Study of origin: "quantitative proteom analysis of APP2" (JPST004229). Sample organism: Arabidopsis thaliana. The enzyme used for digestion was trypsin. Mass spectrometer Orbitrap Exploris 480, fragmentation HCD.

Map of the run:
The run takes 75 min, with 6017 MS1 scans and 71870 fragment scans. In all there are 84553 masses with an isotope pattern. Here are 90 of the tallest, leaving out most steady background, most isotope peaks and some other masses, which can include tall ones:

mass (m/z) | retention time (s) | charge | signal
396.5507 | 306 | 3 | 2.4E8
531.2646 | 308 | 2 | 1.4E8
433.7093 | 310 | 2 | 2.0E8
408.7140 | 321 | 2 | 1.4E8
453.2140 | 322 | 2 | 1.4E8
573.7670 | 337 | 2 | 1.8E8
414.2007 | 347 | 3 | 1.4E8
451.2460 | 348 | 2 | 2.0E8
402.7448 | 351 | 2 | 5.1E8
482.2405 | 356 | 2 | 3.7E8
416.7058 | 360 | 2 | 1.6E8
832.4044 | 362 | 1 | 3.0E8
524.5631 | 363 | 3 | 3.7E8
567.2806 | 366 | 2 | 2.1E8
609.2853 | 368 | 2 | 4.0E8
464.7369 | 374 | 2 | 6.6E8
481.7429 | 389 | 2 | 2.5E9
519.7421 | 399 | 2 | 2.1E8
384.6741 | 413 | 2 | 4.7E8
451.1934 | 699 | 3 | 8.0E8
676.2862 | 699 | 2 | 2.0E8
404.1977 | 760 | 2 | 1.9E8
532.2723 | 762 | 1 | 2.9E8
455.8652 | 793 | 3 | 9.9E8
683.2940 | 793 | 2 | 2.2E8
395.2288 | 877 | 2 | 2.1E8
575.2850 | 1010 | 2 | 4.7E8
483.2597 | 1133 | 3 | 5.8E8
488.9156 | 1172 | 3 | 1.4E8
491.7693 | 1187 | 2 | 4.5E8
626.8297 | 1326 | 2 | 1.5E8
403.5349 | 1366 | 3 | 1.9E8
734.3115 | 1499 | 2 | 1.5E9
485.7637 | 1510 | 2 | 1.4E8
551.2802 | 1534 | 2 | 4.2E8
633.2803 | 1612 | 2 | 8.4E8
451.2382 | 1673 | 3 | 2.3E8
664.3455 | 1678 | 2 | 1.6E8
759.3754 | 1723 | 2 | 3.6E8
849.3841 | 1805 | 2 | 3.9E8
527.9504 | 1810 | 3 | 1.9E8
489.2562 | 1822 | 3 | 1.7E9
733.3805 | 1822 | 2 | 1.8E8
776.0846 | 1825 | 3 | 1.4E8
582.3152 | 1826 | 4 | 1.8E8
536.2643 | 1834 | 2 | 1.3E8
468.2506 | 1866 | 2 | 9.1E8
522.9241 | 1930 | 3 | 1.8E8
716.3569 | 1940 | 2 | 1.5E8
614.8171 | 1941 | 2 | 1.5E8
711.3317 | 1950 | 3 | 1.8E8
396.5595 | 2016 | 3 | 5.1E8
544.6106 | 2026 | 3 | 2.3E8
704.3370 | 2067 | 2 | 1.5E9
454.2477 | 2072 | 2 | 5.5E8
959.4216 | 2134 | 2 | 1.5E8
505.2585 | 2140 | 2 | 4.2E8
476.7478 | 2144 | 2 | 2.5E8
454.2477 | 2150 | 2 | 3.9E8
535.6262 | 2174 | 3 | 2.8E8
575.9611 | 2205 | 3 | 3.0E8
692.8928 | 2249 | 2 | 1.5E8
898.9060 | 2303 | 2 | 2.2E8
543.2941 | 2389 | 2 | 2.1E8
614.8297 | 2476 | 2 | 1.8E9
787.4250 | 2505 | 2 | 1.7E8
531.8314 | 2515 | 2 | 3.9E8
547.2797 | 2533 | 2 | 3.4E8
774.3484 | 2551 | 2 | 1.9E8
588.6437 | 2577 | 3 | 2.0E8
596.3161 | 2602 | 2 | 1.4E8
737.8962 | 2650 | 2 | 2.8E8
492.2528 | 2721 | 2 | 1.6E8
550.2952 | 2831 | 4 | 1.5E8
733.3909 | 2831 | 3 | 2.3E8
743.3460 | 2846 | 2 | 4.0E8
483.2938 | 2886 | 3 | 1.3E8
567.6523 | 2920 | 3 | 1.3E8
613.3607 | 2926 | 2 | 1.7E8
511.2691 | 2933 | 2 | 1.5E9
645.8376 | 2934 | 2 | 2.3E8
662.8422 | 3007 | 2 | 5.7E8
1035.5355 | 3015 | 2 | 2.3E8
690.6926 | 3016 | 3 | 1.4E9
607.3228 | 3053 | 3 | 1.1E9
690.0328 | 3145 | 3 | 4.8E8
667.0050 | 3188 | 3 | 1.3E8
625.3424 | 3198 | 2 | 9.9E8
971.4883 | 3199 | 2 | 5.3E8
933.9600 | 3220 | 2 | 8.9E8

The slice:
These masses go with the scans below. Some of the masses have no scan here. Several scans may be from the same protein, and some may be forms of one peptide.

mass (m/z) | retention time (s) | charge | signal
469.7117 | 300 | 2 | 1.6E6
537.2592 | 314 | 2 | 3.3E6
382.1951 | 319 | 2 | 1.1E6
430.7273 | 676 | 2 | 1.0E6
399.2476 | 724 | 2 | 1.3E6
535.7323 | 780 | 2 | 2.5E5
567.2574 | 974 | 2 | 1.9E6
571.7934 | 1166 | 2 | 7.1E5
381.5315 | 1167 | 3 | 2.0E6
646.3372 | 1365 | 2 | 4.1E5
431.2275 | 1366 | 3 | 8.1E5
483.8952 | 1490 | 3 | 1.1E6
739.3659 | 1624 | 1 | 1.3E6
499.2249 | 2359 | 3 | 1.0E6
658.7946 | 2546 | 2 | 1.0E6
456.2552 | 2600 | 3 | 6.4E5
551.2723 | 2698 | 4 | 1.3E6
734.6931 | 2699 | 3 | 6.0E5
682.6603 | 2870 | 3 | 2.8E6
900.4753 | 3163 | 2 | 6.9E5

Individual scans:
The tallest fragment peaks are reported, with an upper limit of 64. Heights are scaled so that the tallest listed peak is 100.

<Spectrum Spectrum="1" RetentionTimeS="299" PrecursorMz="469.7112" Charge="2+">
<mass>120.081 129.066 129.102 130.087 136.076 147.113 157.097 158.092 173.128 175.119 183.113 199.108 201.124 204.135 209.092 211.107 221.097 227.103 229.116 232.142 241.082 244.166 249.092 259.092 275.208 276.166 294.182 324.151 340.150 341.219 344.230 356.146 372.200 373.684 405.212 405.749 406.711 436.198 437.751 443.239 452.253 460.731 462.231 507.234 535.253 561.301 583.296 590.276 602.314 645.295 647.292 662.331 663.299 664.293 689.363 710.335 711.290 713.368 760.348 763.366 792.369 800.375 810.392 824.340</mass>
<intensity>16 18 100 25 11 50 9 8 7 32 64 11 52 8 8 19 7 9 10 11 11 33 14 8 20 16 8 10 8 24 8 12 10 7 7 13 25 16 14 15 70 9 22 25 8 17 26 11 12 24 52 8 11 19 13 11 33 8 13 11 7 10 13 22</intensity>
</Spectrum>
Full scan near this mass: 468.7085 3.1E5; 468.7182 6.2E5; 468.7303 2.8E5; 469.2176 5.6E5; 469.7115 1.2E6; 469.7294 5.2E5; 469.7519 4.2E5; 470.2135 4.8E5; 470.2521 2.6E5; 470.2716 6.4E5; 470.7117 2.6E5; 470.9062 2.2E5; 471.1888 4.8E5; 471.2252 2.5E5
Best hit: GAVGM(+15.99)AGM(+15.99)GR
How sure: high
Peak labels: 175.119 (y1), 232.142 (y2), 436.198 (y4), 507.234 (y5), 711.290 (y7), 356.146 (y7^2), 129.066 (b2), 158.092 (y1-NH3), 372.200 (y4-CH4SO), 443.239 (y5-CH4SO), 647.292 (y7-CH4SO), 324.151 (y7-CH4SO^2)

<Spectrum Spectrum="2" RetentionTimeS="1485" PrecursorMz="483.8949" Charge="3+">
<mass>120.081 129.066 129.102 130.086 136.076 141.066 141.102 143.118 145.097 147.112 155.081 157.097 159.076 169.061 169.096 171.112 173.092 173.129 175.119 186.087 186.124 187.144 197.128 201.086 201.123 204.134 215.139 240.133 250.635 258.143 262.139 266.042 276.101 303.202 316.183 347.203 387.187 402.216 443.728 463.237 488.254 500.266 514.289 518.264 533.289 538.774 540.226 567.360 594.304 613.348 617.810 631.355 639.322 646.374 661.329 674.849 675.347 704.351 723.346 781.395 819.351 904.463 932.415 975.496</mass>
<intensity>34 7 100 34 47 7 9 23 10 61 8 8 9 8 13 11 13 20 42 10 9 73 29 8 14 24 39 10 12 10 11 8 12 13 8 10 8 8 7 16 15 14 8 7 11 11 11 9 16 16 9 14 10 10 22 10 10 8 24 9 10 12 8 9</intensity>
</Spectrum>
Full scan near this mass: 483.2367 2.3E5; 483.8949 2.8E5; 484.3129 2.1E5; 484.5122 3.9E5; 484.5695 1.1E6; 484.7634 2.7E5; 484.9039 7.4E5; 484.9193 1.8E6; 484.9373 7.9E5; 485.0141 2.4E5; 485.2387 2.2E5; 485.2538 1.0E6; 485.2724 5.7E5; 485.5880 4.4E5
Best hit: TIGVM(+15.99)IM(+15.99)THGDDK
How sure: very high
Peak labels: 147.112 (y1), 262.139 (y2), 932.415 (y8), 540.226 (y9^2), 215.139 (b2), 518.264 (b5), 129.102 (y1-H2O), 130.086 (y1-NH3), 197.128 (b2-H2O), 187.144 (a2)
Probable second peptide in the scan: M(+15.99)DLTAEELKEEK [z=3] - 533.289 (y4), 646.374 (y5), 904.463 (y7), 975.496 (y8)

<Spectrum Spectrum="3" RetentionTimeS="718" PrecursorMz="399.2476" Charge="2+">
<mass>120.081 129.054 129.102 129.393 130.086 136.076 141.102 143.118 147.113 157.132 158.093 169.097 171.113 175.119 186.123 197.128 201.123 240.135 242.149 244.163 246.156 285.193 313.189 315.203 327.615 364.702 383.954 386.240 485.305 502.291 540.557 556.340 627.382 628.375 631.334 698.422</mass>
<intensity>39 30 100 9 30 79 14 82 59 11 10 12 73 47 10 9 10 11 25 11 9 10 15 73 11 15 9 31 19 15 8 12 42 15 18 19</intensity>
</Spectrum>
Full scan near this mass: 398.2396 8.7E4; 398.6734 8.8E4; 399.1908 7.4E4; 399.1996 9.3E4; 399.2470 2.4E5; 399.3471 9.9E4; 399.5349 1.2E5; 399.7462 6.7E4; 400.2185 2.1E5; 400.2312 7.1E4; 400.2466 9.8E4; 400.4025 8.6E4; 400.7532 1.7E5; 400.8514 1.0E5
Best hit: VAAAVAPAK
How sure: very high
Peak labels: 147.113 (y1), 315.203 (y3), 386.240 (y4), 485.305 (y5), 556.340 (y6), 627.382 (y7), 698.422 (y8), 171.113 (b2), 242.149 (b3), 313.189 (b4), 129.102 (y1-H2O), 130.086 (y1-NH3), 201.123 (y2-NH3), 143.118 (a2), 285.193 (a4), 141.102 (int. AP-CO), 169.097 (int. AP), 240.135 (int. APA)

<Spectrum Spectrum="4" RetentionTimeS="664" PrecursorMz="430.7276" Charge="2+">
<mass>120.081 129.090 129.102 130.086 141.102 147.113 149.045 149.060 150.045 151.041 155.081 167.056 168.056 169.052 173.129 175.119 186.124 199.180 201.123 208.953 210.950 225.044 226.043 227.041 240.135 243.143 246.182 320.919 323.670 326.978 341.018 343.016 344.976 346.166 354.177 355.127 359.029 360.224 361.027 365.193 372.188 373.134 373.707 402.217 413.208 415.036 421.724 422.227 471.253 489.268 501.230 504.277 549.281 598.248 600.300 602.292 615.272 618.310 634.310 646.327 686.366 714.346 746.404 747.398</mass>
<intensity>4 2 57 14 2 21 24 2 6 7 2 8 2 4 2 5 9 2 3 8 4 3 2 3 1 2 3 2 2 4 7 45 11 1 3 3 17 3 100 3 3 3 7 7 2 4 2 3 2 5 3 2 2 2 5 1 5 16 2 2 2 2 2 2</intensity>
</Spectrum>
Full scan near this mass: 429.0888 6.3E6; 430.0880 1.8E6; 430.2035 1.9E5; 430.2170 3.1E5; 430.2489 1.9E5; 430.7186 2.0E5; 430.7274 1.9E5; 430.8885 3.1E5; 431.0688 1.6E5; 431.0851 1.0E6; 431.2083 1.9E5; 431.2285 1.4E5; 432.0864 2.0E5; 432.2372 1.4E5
Best hit: NKEIDNK
How sure: high
Peak labels: 147.113 (y1), 489.268 (y4), 618.310 (y5), 746.404 (y6), 373.707 (y6^2), 243.143 (b2), 372.188 (b3), 600.300 (b5), 714.346 (b6), 129.102 (y1-H2O), 130.086 (y1-NH3), 471.253 (y4-H2O), 365.193 (y6-NH3^2), 354.177 (b3-H2O), 421.724 (precursor-H2O^2)

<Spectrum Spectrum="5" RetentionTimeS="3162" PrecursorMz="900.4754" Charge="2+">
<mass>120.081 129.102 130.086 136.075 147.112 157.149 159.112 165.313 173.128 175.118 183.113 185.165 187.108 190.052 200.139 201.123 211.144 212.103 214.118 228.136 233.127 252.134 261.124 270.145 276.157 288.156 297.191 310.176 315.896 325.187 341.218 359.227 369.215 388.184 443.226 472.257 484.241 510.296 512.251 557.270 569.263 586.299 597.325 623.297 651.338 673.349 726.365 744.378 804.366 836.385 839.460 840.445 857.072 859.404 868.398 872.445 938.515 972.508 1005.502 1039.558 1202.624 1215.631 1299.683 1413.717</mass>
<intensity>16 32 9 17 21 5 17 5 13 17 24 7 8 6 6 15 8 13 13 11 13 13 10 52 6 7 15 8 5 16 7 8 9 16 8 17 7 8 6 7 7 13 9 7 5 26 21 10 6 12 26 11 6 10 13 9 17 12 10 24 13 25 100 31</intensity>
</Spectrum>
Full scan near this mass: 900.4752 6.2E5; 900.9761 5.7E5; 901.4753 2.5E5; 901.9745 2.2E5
Best hit: ISSVNPYTVLESSIYK
How sure: very high
Peak labels: 147.112 (y1), 310.176 (y2), 510.296 (y4), 597.325 (y5), 726.365 (y6), 839.460 (y7), 938.515 (y8), 1039.558 (y9), 1202.624 (y10), 1299.683 (y11), 1413.717 (y12), 201.123 (b2), 288.156 (b3), 129.102 (y1-H2O), 130.086 (y1-NH3), 183.113 (b2-H2O), 270.145 (b3-H2O), 369.215 (b4-H2O), 484.241 (b5-NH3), 173.128 (a2), 159.112 (int. SV-CO), 187.108 (int. SV), 212.103 (int. NP), 214.118 (int. VN), 233.127 (int. PY-CO), 261.124 (int. PY), 388.184 (int. SSVN), 136.075 (immonium Y)

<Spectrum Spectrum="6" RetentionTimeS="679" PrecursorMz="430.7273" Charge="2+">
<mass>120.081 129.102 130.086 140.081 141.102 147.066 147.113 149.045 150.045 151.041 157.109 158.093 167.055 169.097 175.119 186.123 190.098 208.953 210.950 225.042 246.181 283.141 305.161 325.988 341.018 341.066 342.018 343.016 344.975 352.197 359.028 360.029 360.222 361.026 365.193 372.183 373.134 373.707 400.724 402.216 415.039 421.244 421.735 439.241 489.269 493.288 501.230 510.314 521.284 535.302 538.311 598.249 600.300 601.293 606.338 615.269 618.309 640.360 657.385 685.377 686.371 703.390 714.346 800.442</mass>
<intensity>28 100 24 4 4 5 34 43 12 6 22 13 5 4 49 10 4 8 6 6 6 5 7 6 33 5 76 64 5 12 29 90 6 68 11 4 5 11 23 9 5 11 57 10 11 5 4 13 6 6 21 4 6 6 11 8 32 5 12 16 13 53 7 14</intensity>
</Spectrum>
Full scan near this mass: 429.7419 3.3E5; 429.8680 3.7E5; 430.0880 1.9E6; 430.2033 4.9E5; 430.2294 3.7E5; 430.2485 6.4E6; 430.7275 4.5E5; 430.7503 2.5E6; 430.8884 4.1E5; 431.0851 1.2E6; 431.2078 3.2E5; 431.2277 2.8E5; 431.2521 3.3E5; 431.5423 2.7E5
Same precursor as scan 4 and at about the same time. Shared peaks include scan 4's b3, b5, b6, y1, y4, y5 and y6^2.
Best hit: NKEIDNK
How sure: moderate
Peak labels: 147.113 (y1), 489.269 (y4), 618.309 (y5), 373.707 (y6^2), 372.183 (b3), 600.300 (b5), 714.346 (b6), 129.102 (y1-H2O), 130.086 (y1-NH3), 601.293 (y5-NH3), 365.193 (y6-NH3^2)

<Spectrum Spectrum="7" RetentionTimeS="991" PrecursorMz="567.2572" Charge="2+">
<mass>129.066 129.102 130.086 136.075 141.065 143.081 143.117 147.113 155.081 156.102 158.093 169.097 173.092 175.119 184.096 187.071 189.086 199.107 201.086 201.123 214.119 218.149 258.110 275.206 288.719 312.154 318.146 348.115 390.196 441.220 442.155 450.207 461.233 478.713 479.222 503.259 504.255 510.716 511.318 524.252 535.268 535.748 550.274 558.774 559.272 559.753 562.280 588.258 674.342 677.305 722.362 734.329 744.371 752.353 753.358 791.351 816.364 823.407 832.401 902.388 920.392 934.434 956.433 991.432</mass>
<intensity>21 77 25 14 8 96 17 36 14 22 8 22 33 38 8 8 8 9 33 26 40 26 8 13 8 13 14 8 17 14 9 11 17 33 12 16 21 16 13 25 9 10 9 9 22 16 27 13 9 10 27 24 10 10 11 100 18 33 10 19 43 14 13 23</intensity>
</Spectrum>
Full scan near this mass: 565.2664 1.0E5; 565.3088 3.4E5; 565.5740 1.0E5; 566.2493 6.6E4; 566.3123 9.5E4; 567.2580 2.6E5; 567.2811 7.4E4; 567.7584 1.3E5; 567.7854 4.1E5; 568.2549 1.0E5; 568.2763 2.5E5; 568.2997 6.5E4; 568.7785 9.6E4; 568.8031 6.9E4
Best hit: AAAEGGDTAGDAK
How sure: very high
Peak labels: 147.113 (y1), 218.149 (y2), 390.196 (y4), 461.233 (y5), 562.280 (y6), 677.305 (y7), 734.329 (y8), 791.351 (y9), 920.392 (y10), 991.432 (y11), 143.081 (b2), 214.119 (b3), 129.102 (y1-H2O), 130.086 (y1-NH3), 201.123 (y2-NH3), 902.388 (y10-H2O)

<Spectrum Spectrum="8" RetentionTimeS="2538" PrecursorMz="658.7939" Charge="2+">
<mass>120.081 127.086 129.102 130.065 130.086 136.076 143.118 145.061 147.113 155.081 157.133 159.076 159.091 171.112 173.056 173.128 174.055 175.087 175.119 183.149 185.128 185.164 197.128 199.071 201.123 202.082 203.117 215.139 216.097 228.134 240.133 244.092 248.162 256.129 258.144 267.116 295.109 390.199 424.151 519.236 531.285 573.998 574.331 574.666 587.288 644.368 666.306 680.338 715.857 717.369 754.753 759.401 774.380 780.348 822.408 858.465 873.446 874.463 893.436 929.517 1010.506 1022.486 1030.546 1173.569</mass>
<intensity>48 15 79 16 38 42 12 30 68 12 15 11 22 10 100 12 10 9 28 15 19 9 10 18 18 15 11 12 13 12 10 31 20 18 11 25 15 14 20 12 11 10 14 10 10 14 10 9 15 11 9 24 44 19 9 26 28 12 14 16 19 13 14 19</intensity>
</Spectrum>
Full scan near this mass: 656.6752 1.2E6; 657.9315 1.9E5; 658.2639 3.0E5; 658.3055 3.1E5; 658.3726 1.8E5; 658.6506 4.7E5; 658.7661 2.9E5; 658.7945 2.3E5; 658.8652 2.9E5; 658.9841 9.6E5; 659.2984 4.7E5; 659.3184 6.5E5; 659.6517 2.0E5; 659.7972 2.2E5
Best hit: M(+15.99)FEINFENEK
How sure: very high
Peak labels: 147.113 (y1), 390.199 (y3), 519.236 (y4), 666.306 (y5), 780.348 (y6), 893.436 (y7), 1022.486 (y8), 295.109 (b2), 424.151 (b3), 129.102 (y1-H2O), 130.086 (y1-NH3), 258.144 (y2-H2O), 267.116 (a2), 120.081 (immonium F)
Probable second peptide in the scan: IATTAVDIADVAR [z=2] - 175.119 (y1), 185.128 (b2), 531.285 (y5), 644.368 (y6), 759.401 (y7), 858.465 (y8), 1030.546 (y10)

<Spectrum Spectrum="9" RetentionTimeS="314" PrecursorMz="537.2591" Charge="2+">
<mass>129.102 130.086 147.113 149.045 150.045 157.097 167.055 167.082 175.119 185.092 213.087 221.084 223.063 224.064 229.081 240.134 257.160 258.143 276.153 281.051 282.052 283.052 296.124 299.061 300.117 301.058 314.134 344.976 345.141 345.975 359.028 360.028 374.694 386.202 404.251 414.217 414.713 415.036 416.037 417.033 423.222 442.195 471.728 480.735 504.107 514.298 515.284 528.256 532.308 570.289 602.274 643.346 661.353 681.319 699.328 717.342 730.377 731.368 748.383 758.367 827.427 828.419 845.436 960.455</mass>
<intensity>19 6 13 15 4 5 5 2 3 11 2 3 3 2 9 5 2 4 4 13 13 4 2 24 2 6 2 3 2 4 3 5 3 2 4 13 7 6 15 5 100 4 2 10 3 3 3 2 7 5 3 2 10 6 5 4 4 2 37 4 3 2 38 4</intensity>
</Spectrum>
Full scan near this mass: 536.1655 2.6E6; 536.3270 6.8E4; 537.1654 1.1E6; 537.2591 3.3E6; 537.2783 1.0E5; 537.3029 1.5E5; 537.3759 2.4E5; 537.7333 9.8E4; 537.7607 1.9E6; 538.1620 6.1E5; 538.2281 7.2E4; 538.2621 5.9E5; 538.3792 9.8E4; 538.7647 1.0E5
Best hit: (+42.01)-ADPSEQKEK
How sure: very high
Peak labels: 147.113 (y1), 276.153 (y2), 404.251 (y3), 532.308 (y4), 661.353 (y5), 748.383 (y6), 374.694 (y6^2), 845.436 (y7), 423.222 (y7^2), 960.455 (y8), 480.735 (y8^2), 229.081 (b2), 129.102 (y1-H2O), 130.086 (y1-NH3), 258.143 (y2-H2O), 514.298 (y4-H2O), 515.284 (y4-NH3), 643.346 (y5-H2O), 730.377 (y6-H2O), 827.427 (y7-H2O), 414.217 (y7-H2O^2), 414.713 (y7-NH3^2), 471.728 (y8-H2O^2), 528.256 (precursor-H2O^2), 157.097 (int. PS-CO), 167.082 (int. PS-H2O), 185.092 (int. PS), 213.087 (int. DP), 257.160 (int. QK), 296.124 (int. PSE-H2O), 300.117 (int. DPS), 314.134 (int. PSE), 345.141 (int. SEQ), 386.202 (int. EQK), 442.195 (int. PSEQ), 570.289 (int. PSEQK), 699.328 (int. PSEQKE)

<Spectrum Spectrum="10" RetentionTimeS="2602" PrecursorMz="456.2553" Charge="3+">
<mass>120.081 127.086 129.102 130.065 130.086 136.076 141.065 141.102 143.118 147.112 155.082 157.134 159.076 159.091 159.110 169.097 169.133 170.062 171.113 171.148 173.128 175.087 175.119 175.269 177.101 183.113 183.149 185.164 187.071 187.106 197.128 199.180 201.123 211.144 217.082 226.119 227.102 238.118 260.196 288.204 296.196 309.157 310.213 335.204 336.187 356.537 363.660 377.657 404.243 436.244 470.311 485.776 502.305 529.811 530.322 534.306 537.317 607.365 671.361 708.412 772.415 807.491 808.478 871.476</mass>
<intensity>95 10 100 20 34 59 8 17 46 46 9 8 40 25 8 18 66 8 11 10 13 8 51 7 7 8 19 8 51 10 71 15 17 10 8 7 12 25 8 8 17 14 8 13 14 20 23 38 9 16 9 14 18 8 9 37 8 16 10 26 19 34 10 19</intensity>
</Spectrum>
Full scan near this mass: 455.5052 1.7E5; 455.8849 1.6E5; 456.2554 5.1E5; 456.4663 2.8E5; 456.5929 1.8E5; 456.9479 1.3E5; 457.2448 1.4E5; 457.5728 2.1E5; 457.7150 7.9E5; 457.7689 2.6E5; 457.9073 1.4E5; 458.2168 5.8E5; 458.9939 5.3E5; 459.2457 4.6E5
Best hit: DALPVVTHIVM(+15.99)R
How sure: very high
Peak labels: 175.119 (y1), 534.306 (y4), 671.361 (y5), 336.187 (y5^2), 772.415 (y6), 871.476 (y7), 436.244 (y7^2), 485.776 (y8^2), 356.537 (y9^3), 187.071 (b2), 470.311 (y4-CH4SO), 607.365 (y5-CH4SO), 708.412 (y6-CH4SO), 404.243 (y7-CH4SO^2), 159.076 (a2)

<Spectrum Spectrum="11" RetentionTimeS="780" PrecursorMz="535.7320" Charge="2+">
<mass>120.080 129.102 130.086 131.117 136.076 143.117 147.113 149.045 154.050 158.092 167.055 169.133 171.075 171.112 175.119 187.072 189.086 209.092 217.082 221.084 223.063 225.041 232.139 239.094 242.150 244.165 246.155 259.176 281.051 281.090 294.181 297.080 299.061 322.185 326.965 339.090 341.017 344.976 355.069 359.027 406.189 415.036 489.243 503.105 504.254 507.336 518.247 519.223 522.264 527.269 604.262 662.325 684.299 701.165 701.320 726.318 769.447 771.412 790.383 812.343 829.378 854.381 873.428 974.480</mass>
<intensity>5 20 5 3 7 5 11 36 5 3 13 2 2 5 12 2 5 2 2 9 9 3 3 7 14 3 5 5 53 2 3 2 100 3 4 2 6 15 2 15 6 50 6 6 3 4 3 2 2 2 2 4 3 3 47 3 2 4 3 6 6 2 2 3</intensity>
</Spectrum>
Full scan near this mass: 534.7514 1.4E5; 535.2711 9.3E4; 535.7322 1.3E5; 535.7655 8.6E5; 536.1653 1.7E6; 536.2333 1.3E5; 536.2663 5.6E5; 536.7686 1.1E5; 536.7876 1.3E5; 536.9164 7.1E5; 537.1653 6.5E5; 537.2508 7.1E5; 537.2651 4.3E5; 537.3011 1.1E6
Best hit: SEQGM(+15.99)AEFR
How sure: high
Peak labels: 175.119 (y1), 322.185 (y2), 522.264 (y4), 726.318 (y6), 854.381 (y7), 217.082 (b2), 158.092 (y1-NH3), 504.254 (y4-H2O), 662.325 (y6-CH4SO), 790.383 (y7-CH4SO), 189.086 (a2), 120.080 (immonium F)
Probable second peptide in the scan: AGLQPDNEAR [z=2] - 242.150 (b3), 246.155 (y2), 489.243 (y4), 604.262 (y5), 701.320 (y6), 829.378 (y7)

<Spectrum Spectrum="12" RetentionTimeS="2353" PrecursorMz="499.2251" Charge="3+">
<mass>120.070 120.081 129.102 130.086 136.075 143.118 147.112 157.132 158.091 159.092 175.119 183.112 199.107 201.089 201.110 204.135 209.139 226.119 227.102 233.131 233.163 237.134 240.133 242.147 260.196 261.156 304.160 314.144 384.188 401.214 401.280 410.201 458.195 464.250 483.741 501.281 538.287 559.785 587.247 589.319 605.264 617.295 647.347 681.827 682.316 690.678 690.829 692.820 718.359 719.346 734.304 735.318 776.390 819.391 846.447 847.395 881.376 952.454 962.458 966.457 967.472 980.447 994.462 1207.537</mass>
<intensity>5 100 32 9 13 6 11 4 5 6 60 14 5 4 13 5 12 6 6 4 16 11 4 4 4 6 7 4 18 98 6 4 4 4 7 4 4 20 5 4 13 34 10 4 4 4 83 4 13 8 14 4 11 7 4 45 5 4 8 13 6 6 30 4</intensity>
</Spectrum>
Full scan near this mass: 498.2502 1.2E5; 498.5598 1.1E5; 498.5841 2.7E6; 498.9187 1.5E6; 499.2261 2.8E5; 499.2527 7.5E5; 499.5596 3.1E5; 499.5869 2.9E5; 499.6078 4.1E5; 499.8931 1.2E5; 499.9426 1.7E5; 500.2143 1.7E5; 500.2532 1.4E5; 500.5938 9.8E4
Best hit: no peptide assigned

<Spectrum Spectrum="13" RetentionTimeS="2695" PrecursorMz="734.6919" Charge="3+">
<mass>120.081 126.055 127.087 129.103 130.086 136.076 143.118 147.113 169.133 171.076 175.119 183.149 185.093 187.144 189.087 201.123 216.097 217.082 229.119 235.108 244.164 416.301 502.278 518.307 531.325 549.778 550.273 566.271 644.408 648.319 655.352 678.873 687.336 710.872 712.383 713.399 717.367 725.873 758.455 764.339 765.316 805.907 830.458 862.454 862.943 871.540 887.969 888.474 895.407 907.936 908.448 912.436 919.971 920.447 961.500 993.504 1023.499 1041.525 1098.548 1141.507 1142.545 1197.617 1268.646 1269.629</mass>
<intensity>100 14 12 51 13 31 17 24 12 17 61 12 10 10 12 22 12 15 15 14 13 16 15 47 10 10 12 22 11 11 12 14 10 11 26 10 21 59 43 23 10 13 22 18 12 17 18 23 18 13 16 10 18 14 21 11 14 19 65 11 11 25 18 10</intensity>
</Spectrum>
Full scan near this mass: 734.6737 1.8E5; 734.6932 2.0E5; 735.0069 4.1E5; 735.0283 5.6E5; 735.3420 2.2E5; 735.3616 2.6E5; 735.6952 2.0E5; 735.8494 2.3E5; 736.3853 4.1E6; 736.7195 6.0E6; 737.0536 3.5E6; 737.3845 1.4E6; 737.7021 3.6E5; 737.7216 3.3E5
Best hit: ESFDFRPGM(+15.99)M(+15.99)TINLDLKR
How sure: very high
Peak labels: 175.119 (y1), 416.301 (y3), 531.325 (y4), 644.408 (y5), 758.455 (y6), 871.540 (y7), 710.872 (y12^2), 862.454 (y14^2), 919.971 (y15^2), 993.504 (y16^2), 217.082 (b2), 678.873 (y12-CH4SO^2), 830.458 (y14-CH4SO^2), 887.969 (y15-CH4SO^2), 961.500 (y16-CH4SO^2), 764.339 (b6-H2O), 765.316 (b6-NH3), 189.087 (a2), 566.271 (int. FDFR), 120.081 (immonium F), 888.474 (y15-CH4SO^2 isotope)

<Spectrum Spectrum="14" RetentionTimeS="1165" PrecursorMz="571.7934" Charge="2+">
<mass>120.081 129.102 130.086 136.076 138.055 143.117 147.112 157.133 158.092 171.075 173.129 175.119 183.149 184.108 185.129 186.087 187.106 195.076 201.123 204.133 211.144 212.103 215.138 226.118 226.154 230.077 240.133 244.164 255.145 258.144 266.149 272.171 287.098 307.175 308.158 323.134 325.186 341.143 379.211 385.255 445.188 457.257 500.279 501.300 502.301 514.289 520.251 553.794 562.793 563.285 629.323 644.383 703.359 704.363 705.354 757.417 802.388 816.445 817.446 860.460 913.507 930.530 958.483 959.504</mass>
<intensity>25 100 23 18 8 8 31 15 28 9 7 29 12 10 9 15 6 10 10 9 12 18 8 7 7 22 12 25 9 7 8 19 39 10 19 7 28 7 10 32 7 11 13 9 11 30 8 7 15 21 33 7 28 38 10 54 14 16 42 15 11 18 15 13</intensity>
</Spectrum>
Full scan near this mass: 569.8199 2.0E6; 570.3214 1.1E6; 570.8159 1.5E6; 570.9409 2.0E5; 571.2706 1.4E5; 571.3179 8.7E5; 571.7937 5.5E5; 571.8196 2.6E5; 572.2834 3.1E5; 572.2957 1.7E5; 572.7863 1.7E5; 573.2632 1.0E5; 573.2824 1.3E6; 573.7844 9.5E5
Best hit: DNGVKEDIPR
How sure: very high
Peak labels: 175.119 (y1), 272.171 (y2), 385.255 (y3), 500.279 (y4), 629.323 (y5), 757.417 (y6), 379.211 (y6^2), 913.507 (y8), 457.257 (y8^2), 230.077 (b2), 287.098 (b3), 158.092 (y1-NH3), 255.145 (y2-NH3), 563.285 (precursor-NH3^2)

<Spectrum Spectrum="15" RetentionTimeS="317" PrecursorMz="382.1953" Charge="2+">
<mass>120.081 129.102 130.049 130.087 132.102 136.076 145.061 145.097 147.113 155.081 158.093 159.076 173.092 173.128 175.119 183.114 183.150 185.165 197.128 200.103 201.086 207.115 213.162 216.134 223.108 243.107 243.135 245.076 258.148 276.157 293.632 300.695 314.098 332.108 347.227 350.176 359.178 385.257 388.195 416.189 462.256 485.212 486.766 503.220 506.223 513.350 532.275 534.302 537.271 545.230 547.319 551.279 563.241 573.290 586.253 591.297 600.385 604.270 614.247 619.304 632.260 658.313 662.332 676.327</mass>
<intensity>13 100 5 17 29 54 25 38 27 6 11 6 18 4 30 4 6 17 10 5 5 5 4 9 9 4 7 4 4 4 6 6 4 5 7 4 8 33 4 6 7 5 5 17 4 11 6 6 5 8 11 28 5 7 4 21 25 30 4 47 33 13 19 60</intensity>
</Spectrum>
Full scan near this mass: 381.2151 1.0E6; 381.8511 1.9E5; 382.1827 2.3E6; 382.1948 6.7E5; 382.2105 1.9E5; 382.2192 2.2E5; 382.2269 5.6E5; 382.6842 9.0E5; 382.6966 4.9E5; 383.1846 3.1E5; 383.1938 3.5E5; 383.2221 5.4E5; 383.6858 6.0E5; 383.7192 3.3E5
Best hit: TAEDSLK
How sure: very high
Peak labels: 147.113 (y1), 347.227 (y3), 462.256 (y4), 591.297 (y5), 662.332 (y6), 173.092 (b2), 129.102 (y1-H2O), 130.087 (y1-NH3), 573.290 (y5-H2O), 155.081 (b2-H2O), 145.097 (a2)

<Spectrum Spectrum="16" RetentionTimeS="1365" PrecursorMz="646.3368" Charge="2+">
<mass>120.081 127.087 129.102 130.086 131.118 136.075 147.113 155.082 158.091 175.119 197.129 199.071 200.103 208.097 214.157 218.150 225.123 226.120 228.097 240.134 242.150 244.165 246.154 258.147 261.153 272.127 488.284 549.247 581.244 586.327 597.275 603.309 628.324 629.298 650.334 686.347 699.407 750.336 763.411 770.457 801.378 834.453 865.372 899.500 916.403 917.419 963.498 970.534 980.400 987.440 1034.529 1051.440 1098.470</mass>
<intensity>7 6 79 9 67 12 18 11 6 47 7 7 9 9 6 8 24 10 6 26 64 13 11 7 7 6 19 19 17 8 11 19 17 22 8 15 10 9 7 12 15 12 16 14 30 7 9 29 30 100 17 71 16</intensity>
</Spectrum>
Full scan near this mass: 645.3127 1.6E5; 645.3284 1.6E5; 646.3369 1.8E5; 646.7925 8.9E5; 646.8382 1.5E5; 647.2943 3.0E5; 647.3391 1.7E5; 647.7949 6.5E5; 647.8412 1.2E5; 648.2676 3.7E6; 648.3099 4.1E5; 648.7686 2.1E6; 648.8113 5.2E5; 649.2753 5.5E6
Best hit: EKAEALLNTM(+15.99)R
How sure: high
Peak labels: 175.119 (y1), 650.334 (y5), 763.411 (y6), 834.453 (y7), 963.498 (y8), 1034.529 (y9), 258.147 (b2), 970.534 (b9), 158.091 (y1-NH3), 770.457 (y7-CH4SO), 899.500 (y8-CH4SO), 240.134 (b2-H2O)

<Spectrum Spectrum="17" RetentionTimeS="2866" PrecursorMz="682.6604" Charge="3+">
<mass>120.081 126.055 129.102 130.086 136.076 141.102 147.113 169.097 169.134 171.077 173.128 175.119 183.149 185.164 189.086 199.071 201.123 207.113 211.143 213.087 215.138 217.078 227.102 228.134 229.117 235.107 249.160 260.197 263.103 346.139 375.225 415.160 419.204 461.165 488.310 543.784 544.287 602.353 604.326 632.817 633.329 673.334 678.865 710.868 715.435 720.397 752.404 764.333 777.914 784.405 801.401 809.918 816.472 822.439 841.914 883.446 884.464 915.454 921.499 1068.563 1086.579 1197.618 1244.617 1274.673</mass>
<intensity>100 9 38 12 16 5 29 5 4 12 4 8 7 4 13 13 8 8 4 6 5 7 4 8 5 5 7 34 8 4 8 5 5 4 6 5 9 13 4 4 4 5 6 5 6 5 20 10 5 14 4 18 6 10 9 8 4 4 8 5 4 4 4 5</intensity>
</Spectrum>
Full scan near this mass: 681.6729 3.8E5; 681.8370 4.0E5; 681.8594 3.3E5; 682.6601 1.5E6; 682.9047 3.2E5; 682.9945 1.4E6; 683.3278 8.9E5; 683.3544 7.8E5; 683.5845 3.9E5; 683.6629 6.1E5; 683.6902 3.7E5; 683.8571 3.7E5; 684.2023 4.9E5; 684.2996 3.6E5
Relative to scan 13, this peptide measures about 156.09 Da lighter. Shared peaks include scan 13's b2. Shifted by that mass, divided by the ion's charge: that scan's y4 to 375.225 (y3 here), y5 to 488.310 (y4 here), y6 to 602.353 (y5 here), y7 to 715.435 (y6 here), y12^2 to 632.817 (y11^2 here).
Best hit: ESFDFRPGM(+15.99)M(+15.99)TINLDLK
How sure: very high
Peak labels: 147.113 (y1), 260.197 (y2), 375.225 (y3), 488.310 (y4), 602.353 (y5), 715.435 (y6), 816.472 (y7), 632.817 (y11^2), 710.868 (y12^2), 784.405 (y13^2), 841.914 (y14^2), 915.454 (y15^2), 217.078 (b2), 129.102 (y1-H2O), 130.086 (y1-NH3), 678.865 (y12-CH4SO^2), 752.404 (y13-CH4SO^2), 809.918 (y14-CH4SO^2), 883.446 (y15-CH4SO^2), 199.071 (b2-H2O), 346.139 (b3-H2O), 461.165 (b4-H2O), 764.333 (b6-H2O), 189.086 (a2), 201.123 (int. LD-CO), 207.113 (int. SF-CO), 215.138 (int. TI), 228.134 (int. IN), 229.117 (int. LD), 235.107 (int. SF), 263.103 (int. FD), 419.204 (int. DFR), 120.081 (immonium F)

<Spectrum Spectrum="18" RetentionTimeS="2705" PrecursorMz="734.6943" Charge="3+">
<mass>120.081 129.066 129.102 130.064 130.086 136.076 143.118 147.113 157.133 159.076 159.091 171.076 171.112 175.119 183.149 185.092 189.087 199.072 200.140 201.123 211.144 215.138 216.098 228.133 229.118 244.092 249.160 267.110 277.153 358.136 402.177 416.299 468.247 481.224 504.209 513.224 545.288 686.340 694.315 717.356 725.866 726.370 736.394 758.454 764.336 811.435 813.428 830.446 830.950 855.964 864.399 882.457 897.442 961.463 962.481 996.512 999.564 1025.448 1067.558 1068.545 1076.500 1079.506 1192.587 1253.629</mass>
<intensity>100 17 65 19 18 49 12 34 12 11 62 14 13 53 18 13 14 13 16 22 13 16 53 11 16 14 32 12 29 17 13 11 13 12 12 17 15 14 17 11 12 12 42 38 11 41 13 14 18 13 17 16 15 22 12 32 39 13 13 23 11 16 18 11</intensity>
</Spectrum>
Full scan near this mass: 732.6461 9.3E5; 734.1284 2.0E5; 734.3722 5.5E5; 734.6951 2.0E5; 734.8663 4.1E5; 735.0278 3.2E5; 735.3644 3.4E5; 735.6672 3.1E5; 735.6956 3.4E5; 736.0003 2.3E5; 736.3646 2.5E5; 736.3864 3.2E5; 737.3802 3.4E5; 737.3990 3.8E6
The same precursor as scan 13 and at about the same time. The peaks in common include that scan's y1, y3 and y6.
Best hit: ESFDFRPGM(+15.99)M(+15.99)TINLDLKR
How sure: low
Peak labels: 175.119 (y1), 416.299 (y3), 758.454 (y6), 200.140 (y3-NH3^2), 199.072 (b2-H2O), 764.336 (b6-H2O), 189.087 (a2), 120.081 (immonium F)

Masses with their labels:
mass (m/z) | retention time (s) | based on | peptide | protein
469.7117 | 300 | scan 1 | GAVGM(+15.99)AGM(+15.99)GR | Peptidase A1 domain-containing protein (A0A5S9SDE7)
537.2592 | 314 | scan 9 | (+42.01)-ADPSEQKEK | At3g62120
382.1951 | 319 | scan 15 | TAEDSLK | SCPL29
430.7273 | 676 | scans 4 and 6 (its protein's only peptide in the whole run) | NKEIDNK | Transmembrane protein (Q8LFB0) (rests on one peptide)
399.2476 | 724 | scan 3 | VAAAVAPAK | At2g30620
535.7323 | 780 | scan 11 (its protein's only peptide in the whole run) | SEQGM(+15.99)AEFR | THE1 (rests on one peptide)
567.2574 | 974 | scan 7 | AAAEGGDTAGDAK | TPT
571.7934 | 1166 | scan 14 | DNGVKEDIPR | At3g62120
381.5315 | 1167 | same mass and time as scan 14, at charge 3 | DNGVKEDIPR | At3g62120
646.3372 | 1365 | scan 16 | EKAEALLNTM(+15.99)R | At1g02150
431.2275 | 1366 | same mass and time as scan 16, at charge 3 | EKAEALLNTM(+15.99)R | At1g02150
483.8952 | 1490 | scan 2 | TIGVM(+15.99)IM(+15.99)THGDDK | At3g62120
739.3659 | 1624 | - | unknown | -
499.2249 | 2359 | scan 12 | unknown | -
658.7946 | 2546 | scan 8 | M(+15.99)FEINFENEK | At3g62120
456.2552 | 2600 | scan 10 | DALPVVTHIVM(+15.99)R | hypothetical protein (A0A384KE43)
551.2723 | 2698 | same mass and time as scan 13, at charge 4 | ESFDFRPGM(+15.99)M(+15.99)TINLDLKR | SAM1
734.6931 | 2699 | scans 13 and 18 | ESFDFRPGM(+15.99)M(+15.99)TINLDLKR | SAM1
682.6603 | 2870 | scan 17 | ESFDFRPGM(+15.99)M(+15.99)TINLDLK | SAM1
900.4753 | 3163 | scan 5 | ISSVNPYTVLESSIYK | Peptidase A1 domain-containing protein (A0A5S9SDE7)

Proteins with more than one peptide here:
- Scans 1 and 5: 2 peptides of Peptidase A1 domain-containing protein (C24_LOCUS275, A0A5S9SDE7). These scans cover residues 173-182 and 289-304 of its 434 residues.
- Scans 2, 8, 9 and 14: 4 peptides of Proline--tRNA ligase, cytoplasmic (At3g62120, Q9M1R2). These scans cover residues 2-10, 284-293, 310-322 and 412-421 of its 530 residues.
- Scans 13 and 17: 2 peptides of S-adenosylmethionine synthase 1 (SAM1, P23686). These scans cover residues 339-356 of its 393 residues. Scan 18 may belong here too.